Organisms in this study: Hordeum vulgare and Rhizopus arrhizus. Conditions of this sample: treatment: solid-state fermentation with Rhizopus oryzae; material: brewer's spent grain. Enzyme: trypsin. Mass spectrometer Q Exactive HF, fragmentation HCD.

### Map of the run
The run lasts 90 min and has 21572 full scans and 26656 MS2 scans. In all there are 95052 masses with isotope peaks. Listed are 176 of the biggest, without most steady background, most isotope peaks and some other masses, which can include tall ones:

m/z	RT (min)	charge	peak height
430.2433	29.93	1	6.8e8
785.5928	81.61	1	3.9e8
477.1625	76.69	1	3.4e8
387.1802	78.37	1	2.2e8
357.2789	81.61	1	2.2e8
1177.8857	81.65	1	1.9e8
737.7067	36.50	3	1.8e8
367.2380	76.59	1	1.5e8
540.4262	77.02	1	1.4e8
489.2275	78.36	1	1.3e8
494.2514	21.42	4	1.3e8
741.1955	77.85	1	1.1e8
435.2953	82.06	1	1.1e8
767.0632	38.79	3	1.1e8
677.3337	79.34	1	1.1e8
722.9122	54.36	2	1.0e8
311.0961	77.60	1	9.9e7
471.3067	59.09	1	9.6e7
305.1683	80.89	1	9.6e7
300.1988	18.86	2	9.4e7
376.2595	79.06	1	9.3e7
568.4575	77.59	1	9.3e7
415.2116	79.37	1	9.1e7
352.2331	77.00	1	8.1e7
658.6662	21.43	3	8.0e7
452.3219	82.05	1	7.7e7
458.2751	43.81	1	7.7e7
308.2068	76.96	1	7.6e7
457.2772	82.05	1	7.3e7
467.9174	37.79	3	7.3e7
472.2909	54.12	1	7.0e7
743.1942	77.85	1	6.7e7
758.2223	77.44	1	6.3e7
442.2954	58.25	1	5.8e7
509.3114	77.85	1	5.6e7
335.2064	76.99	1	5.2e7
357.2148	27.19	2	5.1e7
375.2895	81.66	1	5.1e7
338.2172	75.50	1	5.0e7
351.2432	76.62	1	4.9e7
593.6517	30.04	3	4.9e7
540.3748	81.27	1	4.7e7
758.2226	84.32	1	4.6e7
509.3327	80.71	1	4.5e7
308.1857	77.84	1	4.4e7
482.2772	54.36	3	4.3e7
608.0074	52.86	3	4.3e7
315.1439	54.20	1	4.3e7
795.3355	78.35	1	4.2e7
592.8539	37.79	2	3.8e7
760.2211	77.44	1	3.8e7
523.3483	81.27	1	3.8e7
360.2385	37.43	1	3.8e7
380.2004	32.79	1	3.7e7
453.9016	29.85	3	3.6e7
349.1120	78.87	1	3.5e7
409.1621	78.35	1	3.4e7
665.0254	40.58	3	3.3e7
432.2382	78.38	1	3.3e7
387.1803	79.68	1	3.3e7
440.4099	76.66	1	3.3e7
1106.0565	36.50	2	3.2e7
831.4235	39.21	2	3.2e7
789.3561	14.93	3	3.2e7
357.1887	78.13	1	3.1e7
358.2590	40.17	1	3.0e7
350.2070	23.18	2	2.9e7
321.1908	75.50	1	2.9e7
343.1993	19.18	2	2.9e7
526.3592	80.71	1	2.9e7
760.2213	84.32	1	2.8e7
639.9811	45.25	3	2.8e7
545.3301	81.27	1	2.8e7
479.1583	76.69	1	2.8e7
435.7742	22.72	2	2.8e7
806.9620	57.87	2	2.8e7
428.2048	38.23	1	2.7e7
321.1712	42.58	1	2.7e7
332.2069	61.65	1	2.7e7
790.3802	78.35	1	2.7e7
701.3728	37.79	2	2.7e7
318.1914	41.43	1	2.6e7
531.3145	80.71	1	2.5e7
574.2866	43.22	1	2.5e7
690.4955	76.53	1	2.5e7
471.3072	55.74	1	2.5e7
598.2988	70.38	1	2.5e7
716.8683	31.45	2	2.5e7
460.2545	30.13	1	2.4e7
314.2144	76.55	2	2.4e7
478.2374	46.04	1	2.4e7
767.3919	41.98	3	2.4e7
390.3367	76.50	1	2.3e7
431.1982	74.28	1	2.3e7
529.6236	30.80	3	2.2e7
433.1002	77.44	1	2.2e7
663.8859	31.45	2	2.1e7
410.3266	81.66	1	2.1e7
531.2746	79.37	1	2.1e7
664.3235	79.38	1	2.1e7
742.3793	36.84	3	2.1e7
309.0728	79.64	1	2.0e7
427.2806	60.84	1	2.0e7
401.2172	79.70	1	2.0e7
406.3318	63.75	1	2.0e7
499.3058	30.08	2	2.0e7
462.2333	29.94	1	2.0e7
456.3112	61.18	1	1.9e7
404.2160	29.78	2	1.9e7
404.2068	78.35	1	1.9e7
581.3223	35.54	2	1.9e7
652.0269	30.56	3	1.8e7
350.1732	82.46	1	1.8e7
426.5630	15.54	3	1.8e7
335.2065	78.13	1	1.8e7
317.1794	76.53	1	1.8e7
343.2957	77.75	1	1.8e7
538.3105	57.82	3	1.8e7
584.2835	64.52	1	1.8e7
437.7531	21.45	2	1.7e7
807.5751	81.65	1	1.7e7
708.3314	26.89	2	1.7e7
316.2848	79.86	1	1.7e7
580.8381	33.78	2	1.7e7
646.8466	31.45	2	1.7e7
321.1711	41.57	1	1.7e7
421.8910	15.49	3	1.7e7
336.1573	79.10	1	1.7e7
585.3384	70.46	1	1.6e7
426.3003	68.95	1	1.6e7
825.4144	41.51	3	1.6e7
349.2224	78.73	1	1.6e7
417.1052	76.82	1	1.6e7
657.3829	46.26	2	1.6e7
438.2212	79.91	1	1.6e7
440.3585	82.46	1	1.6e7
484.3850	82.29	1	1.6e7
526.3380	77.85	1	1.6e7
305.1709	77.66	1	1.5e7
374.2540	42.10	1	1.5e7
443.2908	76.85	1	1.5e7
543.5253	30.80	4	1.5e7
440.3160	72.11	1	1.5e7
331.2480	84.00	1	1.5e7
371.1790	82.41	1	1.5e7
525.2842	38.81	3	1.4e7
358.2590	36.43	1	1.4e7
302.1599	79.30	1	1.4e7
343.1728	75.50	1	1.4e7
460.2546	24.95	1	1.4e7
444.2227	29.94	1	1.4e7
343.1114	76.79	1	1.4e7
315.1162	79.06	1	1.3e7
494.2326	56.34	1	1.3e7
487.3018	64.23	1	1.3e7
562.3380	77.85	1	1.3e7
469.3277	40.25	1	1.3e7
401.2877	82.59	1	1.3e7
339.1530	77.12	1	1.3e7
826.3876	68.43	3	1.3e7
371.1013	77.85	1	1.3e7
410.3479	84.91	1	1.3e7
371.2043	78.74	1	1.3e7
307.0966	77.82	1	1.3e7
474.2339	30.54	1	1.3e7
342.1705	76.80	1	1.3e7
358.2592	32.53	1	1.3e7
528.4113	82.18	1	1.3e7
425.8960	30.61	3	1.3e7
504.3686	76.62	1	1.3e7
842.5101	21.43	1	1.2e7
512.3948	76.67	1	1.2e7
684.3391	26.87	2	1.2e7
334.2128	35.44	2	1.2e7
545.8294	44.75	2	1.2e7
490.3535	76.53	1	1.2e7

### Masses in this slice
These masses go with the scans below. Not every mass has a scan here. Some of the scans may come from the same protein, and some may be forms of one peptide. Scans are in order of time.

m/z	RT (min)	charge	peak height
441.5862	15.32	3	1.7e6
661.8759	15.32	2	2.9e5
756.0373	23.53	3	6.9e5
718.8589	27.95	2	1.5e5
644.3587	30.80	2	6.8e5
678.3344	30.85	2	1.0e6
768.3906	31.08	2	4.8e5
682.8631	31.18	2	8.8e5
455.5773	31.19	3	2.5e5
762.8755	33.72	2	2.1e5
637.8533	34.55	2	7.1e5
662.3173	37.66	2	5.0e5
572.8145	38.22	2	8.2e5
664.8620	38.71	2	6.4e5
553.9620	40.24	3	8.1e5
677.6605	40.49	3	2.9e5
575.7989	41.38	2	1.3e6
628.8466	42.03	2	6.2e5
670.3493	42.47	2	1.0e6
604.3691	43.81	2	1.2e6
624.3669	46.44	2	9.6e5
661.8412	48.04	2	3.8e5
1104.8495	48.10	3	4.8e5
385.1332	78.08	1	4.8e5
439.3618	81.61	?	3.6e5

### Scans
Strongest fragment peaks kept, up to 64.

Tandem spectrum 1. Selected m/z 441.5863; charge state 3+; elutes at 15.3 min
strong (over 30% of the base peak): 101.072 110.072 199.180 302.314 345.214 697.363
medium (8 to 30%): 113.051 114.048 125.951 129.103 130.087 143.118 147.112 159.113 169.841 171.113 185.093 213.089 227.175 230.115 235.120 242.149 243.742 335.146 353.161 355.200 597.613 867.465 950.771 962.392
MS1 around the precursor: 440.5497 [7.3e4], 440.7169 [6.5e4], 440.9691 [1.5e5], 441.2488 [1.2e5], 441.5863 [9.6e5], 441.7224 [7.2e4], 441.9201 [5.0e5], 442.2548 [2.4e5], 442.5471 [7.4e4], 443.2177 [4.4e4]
Assigned peaks:
- imm Q, 101.072
- imm H, 110.072
- y1-H2O, 129.103
- y1-NH3, 130.087
- internal GI-CO, 143.118
- y1, 147.112
- internal GI, 171.113
- a2, 199.180
- b2, 227.175
- internal QT, 230.115
- internal HP, 235.120
- internal LQ, 242.149
- y3, 345.214
- y6, 697.363
- y8, 867.465
Ranked matches:
* LLQTGISQHPTK, high, 90%

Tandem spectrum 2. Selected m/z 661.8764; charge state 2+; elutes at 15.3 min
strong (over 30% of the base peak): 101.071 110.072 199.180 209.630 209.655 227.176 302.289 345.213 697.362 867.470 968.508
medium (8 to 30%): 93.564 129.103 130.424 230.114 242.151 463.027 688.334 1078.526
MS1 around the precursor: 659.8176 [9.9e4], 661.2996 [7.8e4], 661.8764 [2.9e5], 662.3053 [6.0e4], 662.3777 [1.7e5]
Same neutral mass as scan 1, in a different charge state and at about the same time. The peaks in common include that scan's b2, y3, y6 and y8.
Assigned peaks:
- imm Q, 101.071
- imm H, 110.072
- y1-H2O, 129.103
- a2, 199.180
- b2, 227.176
- internal QT, 230.114
- internal LQ, 242.151
- y3, 345.213
- y6, 697.362
- y8, 867.470
- y9, 968.508
Ranked matches:
* LLQTGISQHPTK, high, 90%

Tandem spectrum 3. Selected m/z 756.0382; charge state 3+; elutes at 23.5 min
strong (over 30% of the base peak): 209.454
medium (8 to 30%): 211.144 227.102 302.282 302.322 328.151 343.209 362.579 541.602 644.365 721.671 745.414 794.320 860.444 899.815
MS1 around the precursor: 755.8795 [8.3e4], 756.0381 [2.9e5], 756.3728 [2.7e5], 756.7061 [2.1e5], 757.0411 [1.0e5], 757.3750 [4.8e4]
Assigned peaks:
- b2, 211.144
- internal PET, 328.151
- y3, 343.209
- y6, 644.365
- y7, 745.414
- y8, 860.444
Ranked matches:
* LPETLQEQQDSHDTSLTPAR, high, 90%

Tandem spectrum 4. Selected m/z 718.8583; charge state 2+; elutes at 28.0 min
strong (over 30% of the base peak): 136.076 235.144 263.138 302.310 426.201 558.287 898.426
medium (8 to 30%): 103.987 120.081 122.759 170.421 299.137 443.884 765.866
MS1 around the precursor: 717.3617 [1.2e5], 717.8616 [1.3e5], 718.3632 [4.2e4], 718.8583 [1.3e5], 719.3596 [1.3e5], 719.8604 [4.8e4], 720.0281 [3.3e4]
Assigned peaks:
- imm Y, 136.076
- a2, 235.144
- b2, 263.138
- b3, 426.201
- y5, 558.287
- y8, 898.426
Ranked matches:
* VYYIPQDPAQDK, high, 90%

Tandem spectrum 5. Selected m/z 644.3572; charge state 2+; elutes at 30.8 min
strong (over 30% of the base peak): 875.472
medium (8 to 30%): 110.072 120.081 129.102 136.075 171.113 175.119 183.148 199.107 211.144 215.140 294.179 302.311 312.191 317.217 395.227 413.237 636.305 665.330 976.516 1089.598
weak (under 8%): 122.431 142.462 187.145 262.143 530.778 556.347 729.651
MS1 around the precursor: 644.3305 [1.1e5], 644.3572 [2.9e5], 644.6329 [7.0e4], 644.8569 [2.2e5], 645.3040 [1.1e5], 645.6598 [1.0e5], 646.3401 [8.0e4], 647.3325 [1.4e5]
Assigned peaks:
- imm Y, 136.075
- a2, 171.113
- y1, 175.119
- internal PL-CO, 183.148
- internal LT-CO, 187.145
- b2, 199.107
- internal PL, 211.144
- internal LT, 215.140
- b3-H2O, 294.179
- b3, 312.191
- b4-H2O, 395.227
- b4, 413.237
- y6, 665.330
- y8, 875.472
- y9, 976.516
- y10, 1089.598
Ranked matches:
* TPLTPLANAYAR, high, 90%

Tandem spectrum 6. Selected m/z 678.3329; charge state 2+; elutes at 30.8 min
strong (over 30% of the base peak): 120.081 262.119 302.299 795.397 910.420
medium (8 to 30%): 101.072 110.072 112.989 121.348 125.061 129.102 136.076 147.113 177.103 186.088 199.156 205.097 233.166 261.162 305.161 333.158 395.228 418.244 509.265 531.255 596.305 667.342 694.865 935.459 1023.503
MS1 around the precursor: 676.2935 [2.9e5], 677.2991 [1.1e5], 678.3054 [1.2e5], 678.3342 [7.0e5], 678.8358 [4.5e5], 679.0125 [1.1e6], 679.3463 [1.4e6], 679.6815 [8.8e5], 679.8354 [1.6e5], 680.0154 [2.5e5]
Assigned peaks:
- imm F, 120.081
- y1-H2O, 129.102
- y1, 147.113
- a2, 177.103
- internal GGA, 186.088
- b2, 205.097
- b3, 262.119
- a4, 305.161
- b4, 333.158
- y3, 395.228
- y4, 509.265
- y5, 596.305
- y6, 667.342
- y8, 795.397
- y9, 910.420
- y10, 1023.503
Ranked matches:
* FGGALDGAASNFTK, very high, 99%

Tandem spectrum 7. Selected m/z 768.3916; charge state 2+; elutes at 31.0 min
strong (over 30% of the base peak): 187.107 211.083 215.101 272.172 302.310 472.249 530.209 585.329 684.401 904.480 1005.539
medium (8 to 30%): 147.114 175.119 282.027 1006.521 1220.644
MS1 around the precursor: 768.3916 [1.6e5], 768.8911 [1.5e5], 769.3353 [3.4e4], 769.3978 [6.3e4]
Assigned peaks:
- y1, 175.119
- a2, 187.107
- b2, 215.101
- y2, 272.172
- y4, 472.249
- y5, 585.329
- y6, 684.401
- y8, 904.480
- y9, 1005.539
- y11, 1220.644
Ranked matches:
* DVTSQTGYVIAEPR, very high, 99%

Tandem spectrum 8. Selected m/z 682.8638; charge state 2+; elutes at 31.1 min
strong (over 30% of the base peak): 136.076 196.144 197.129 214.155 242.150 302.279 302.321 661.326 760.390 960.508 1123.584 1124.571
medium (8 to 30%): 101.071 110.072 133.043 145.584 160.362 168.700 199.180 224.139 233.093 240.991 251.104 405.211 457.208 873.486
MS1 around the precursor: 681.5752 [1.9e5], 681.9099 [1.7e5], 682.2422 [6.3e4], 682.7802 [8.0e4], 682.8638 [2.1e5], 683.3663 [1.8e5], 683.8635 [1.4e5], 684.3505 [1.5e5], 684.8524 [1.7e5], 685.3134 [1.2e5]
Assigned peaks:
- a1, 101.071
- imm Y, 136.076
- a2, 214.155
- b2-H2O, 224.139
- internal YS-H2O, 233.093
- b2, 242.150
- internal YS, 251.104
- b3, 405.211
- y7, 661.326
- y8, 760.390
- y9, 873.486
- y10, 960.508
- y11, 1123.584
Ranked matches:
* QLYSLVGETAAGR, high, 90%

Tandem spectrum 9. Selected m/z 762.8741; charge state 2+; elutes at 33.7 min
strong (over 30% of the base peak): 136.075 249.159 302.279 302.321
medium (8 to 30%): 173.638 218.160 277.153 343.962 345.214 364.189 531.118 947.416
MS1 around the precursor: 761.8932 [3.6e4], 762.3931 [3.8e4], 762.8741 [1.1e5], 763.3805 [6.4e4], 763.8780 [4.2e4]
Assigned peaks:
- imm Y, 136.075
- a2, 249.159
- b2, 277.153
- y3, 345.214
- b3, 364.189
- y9, 947.416
Ranked matches:
* LYSLTLDDDGSPTK, high, 90%

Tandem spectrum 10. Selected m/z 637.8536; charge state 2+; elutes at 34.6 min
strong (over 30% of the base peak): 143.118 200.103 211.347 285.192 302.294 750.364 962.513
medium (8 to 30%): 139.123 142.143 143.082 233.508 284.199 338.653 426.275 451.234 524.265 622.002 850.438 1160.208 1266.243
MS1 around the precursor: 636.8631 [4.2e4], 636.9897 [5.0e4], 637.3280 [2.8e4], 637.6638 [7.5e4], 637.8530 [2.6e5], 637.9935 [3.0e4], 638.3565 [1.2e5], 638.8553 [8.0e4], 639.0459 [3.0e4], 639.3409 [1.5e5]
Assigned peaks:
- b2, 143.082
- b3, 200.103
- internal GII, 284.199
- b5, 426.275
- y4, 524.265
- y6, 750.364
- y8, 962.513
Ranked matches:
* AAGIIVPETFEK, very high, 99%

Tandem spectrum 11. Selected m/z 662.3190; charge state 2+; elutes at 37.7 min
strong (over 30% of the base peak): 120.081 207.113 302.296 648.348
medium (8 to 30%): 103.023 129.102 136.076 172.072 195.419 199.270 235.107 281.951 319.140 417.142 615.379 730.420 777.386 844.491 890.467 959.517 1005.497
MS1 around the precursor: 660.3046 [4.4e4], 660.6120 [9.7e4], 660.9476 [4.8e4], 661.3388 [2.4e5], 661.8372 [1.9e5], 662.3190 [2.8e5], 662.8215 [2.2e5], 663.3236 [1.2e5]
Assigned peaks:
- imm F, 120.081
- b2, 172.072
- b3, 319.140
- b4-NH3, 417.142
- y6, 648.348
- y7, 777.386
- y8, 890.467
- y9, 1005.497
Ranked matches:
* NGFDLEPGTFAR, high, 90%

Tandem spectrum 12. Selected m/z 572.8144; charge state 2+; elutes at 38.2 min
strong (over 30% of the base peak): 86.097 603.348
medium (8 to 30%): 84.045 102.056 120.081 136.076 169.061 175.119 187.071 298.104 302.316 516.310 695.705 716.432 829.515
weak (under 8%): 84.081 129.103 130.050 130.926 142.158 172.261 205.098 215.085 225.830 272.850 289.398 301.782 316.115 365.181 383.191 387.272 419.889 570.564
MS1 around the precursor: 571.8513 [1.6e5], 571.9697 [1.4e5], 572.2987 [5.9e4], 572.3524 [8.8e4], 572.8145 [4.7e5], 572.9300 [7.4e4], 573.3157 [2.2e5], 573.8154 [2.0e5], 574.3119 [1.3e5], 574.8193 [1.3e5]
Assigned peaks:
- imm E-H2O, 84.045
- imm L/I, 86.097
- a1, 102.056
- b2-H2O, 169.061
- y1, 175.119
- b2, 187.071
- b3-H2O, 298.104
- b3, 316.115
- y3, 387.272
- y4, 516.310
- y5, 603.348
- y6, 716.432
- y7, 829.515
Ranked matches:
* EGELLSEIVR, very high, 99%

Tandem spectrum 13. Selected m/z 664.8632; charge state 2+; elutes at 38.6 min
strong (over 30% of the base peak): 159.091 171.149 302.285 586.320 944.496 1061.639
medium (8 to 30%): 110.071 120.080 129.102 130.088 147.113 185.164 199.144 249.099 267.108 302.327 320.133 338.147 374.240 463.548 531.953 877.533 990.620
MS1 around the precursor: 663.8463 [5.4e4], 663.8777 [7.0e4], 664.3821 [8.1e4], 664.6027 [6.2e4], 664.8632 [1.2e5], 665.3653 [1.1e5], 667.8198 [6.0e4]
Assigned peaks:
- y1-H2O, 129.102
- y1-NH3, 130.088
- y1, 147.113
- imm W, 159.091
- a2, 171.149
- b2, 199.144
- y3, 374.240
- y5, 586.320
- y9, 944.496
Ranked matches:
* VVWGTSIPDLNK, moderate, 80%
* none of these, very low, 20%

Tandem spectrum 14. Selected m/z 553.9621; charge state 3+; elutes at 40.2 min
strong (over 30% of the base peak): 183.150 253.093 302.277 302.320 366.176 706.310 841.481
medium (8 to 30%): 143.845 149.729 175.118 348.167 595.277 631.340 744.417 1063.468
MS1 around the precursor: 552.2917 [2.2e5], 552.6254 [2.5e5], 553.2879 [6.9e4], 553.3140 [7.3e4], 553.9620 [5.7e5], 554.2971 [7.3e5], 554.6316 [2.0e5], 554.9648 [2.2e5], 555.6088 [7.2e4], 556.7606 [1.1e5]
Assigned peaks:
- y1, 175.118
- b2, 253.093
- b3-H2O, 348.167
- b3, 366.176
- y5, 631.340
- b6, 706.310
- y6, 744.417
- y7, 841.481
Ranked matches:
* HDLPDQLPLEDVIR, very high, 99%

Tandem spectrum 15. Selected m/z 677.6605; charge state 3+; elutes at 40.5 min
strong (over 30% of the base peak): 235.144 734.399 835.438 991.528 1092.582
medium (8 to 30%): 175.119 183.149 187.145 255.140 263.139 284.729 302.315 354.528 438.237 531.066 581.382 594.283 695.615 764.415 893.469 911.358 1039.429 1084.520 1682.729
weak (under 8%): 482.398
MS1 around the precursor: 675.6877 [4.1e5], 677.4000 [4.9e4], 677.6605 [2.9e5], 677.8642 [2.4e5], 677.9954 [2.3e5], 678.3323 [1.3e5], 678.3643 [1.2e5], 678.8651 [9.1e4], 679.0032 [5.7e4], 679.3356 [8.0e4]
Assigned peaks:
- y4, 438.237
- b5, 594.283
- y7, 764.415
- y8, 893.469
- b8, 911.358
- b9, 1039.429
Ranked matches:
* HLEDVSDDQVENLVGSFK, high, 90%

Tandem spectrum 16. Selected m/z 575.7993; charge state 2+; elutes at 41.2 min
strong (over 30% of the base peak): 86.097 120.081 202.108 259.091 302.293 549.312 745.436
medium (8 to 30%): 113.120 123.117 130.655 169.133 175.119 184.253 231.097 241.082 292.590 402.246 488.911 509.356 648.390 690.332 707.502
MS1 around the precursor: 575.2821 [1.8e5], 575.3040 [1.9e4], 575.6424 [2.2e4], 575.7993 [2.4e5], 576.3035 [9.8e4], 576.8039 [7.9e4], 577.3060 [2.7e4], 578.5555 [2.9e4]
Assigned peaks:
- imm L/I, 86.097
- imm F, 120.081
- y1, 175.119
- a2, 231.097
- b2-H2O, 241.082
- b2, 259.091
- y4, 402.246
- y5, 549.312
- y6, 648.390
- y7, 745.436
Ranked matches:
* EEFPVFGGIR, moderate, 65%
* EEFPVFGGLR, very low, 35%
I/L variants: identical fragment masses.

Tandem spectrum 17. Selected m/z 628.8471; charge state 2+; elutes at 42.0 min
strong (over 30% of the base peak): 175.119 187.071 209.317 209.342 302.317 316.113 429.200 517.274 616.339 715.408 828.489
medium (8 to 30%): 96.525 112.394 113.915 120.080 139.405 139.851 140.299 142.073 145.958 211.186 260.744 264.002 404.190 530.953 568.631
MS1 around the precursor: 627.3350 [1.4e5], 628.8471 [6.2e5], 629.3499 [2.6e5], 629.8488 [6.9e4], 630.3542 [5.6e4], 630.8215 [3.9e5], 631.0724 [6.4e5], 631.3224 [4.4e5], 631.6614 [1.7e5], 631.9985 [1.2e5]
Assigned peaks:
- y1, 175.119
- b2, 187.071
- b3, 316.113
- y3, 404.190
- b4, 429.200
- y4, 517.274
- y5, 616.339
- y6, 715.408
- y7, 828.489
Ranked matches:
* ADELLVVLNDR, very high, 99%

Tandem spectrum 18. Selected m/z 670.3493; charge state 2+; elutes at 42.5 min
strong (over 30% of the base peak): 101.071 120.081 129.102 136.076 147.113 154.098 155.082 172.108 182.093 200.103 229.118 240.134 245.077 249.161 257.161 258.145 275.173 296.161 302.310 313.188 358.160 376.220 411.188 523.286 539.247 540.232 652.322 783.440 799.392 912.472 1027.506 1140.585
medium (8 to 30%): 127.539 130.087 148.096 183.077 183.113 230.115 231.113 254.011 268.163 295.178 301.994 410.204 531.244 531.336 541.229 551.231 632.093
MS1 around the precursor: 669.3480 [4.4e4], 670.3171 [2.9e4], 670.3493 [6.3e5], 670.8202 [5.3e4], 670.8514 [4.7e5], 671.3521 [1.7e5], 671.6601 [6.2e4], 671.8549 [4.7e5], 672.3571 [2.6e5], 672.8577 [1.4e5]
Assigned peaks:
- a1, 101.071
- imm F, 120.081
- y1-H2O, 129.102
- y1-NH3, 130.087
- y1, 147.113
- a2, 172.108
- b2-H2O, 182.093
- b2-NH3, 183.077
- b2, 200.103
- internal LD, 229.118
- internal TQ, 230.115
- internal DE, 245.077
- y2-H2O, 257.161
- y2-NH3, 258.145
- y2, 275.173
- b3-H2O, 295.178
- b3-NH3, 296.161
- b3, 313.188
- internal LDE, 358.160
- y3, 376.220
- b4-H2O, 410.204
- b4-NH3, 411.188
- y4, 523.286
- b5-H2O, 539.247
- b5-NH3, 540.232
- b6-H2O, 652.322
- y6, 783.440
- b7-H2O, 799.392
- y7, 912.472
- y8, 1027.506
- y9, 1140.585
Ranked matches:
* QALDEIFFTQK, very high, 99%

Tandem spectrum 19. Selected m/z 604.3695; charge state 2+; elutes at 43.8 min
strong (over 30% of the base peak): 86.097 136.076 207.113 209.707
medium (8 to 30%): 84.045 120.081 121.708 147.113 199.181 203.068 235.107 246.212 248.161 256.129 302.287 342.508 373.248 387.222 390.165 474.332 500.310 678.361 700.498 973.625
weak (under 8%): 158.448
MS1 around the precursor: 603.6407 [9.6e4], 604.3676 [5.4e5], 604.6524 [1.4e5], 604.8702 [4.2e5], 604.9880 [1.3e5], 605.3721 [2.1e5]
Assigned peaks:
- imm L/I, 86.097
- imm Y, 136.076
- y1, 147.113
- a2, 207.113
- b2, 235.107
- y2, 248.161
- internal SSVI, 387.222
- y4, 474.332
- y6, 700.498
- y9, 973.625
Ranked matches:
* AYSSVIILLTK, very high, 99%

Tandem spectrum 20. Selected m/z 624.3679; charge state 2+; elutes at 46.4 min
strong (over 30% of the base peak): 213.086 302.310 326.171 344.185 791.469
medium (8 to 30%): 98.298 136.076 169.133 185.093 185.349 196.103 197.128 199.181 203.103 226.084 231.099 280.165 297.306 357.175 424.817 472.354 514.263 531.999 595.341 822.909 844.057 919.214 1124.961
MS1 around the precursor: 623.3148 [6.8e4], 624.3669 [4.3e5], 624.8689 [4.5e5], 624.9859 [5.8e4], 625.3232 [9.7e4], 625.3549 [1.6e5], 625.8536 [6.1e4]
Assigned peaks:
- internal PV-CO, 169.133
- internal PV, 197.128
- a2, 203.103
- b2-H2O, 213.086
- b2, 231.099
- b3-H2O, 326.171
- b3, 344.185
- y5, 595.341
- y7, 791.469
Ranked matches:
* ETLIPVFTSLK, high, 90%

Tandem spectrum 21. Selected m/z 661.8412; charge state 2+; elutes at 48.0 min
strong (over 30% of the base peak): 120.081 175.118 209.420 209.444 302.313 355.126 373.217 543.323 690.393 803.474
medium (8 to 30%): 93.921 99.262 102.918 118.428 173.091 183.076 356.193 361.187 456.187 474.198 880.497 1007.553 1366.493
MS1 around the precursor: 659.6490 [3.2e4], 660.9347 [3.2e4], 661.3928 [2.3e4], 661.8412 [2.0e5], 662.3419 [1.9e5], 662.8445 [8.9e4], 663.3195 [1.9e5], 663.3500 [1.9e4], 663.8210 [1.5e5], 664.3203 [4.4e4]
Assigned peaks:
- imm F, 120.081
- a2, 173.091
- y1, 175.118
- b2-H2O, 183.076
- b4-H2O, 355.126
- y3-NH3, 356.193
- y3, 373.217
- y5, 543.323
- y6, 690.393
- y7, 803.474
- y9, 1007.553
Ranked matches:
* EADGFLFGIPTR, very high, 99%

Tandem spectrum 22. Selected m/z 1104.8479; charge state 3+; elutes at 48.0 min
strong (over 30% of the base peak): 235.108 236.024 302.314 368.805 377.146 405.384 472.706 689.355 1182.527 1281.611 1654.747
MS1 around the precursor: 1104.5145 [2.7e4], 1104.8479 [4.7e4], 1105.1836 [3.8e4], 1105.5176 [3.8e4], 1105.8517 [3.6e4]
Assigned peaks:
- a2, 235.108
- b3, 377.146
- y7, 689.355
- y12, 1182.527
- y13, 1281.611
- y16, 1654.747
Ranked matches:
* DFNIM[Oxidation]QSQGQEHILPEFVAGYSDEGLSGAR with an M+1 precursor, low, 55%
* none of these, low, 45%

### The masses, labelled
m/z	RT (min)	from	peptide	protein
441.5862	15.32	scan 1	LLQTGISQHPTK	Alpha-galactosidase (A0A9P6YIA8)
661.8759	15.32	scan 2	LLQTGISQHPTK	Alpha-galactosidase (A0A9P6YIA8)
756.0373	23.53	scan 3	LPETLQEQQDSHDTSLTPAR	Alpha-galactosidase (A0A9P6YIA8)
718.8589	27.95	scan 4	VYYIPQDPAQDK	Glycogen debranching enzyme (A0A9P6X9Z9)
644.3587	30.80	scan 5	TPLTPLANAYAR	MGS-like domain-containing protein (A0A9P7C6K8)
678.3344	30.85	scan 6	FGGALDGAASNFTK	ATP citrate synthase (A0A9P7CEQ4)
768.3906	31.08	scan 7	DVTSQTGYVIAEPR	Glycogen debranching enzyme (A0A9P6X9Z9)
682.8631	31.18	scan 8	QLYSLVGETAAGR	4-hydroxy-tetrahydrodipicolinate synthase (A0A9P6YF02)
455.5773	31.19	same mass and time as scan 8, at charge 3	QLYSLVGETAAGR	4-hydroxy-tetrahydrodipicolinate synthase (A0A9P6YF02)
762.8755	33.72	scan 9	LYSLTLDDDGSPTK	Glycogen debranching enzyme (A0A9P6X9Z9)
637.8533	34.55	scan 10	AAGIIVPETFEK	ATP citrate synthase (A0A9P7CEQ4)
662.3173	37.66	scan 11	NGFDLEPGTFAR	4-hydroxy-tetrahydrodipicolinate synthase (A0A9P6YF02)
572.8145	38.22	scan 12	EGELLSEIVR	Malic enzyme (A0A9P7CFG2)
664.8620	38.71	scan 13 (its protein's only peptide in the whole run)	VVWGTSIPDLNK (uncertain)	CMP/dCMP-type deaminase domain-containing protein (A0A9P6YH12), if the peptide is right (rests on one peptide)
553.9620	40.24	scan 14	HDLPDQLPLEDVIR	Malic enzyme (A0A9P7CFG2)
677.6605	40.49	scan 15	HLEDVSDDQVENLVGSFK	a variant or close relative of Glycogen debranching enzyme (A0A9P6X9Z9)
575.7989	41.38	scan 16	EEFPVFGGIR (I or L uncertain)	Alpha-galactosidase (A0A9P6YIA8)
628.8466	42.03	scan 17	ADELLVVLNDR	Alpha-galactosidase (A0A9P6YIA8)
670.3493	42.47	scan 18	QALDEIFFTQK	4-hydroxy-tetrahydrodipicolinate synthase (A0A9P6YF02)
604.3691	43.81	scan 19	AYSSVIILLTK	Alpha-galactosidase (A0A9P6YIA8)
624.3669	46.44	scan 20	ETLIPVFTSLK	ATP citrate synthase (A0A9P7CEQ4)
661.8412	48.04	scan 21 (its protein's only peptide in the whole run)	EADGFLFGIPTR	Flavodoxin-like domain-containing protein (A0A9P7CHP9) (rests on one peptide)
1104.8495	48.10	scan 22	DFNIM[Oxidation]QSQGQEHILPEFVAGYSDEGLSGAR with an M+1 precursor (uncertain)	Alpha-galactosidase (A0A9P6YIA8), if the peptide is right
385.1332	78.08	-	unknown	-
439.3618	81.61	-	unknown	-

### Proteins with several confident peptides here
- Scans 1, 2, 3, 16, 17 and 19: 5 peptides of Alpha-galactosidase (G6F51_003189, A0A9P6YIA8). These scans cover residues 3-14, 52-81, 110-120 and 713-723 of its 724 residues. Scan 22 may belong here too.
- Scans 4, 7, 9 and 15: 4 peptides of Glycogen debranching enzyme (G6F64_006076, A0A9P6X9Z9) or of its close relatives.
- Scans 6, 10 and 20: 3 peptides of ATP citrate synthase (G6F51_003119, A0A9P7CEQ4). These scans cover residues 595-605, 830-841 and 984-997 of its 1166 residues.
- Scans 8, 11 and 18: 3 peptides of 4-hydroxy-tetrahydrodipicolinate synthase (G6F51_004672, A0A9P6YF02). These scans cover residues 60-72, 142-153 and 285-295 of its 295 residues.
- Scans 12 and 14: 2 peptides of Malic enzyme (G6F51_002436, A0A9P7CFG2). These scans cover residues 414-427 and 591-600 of its 617 residues.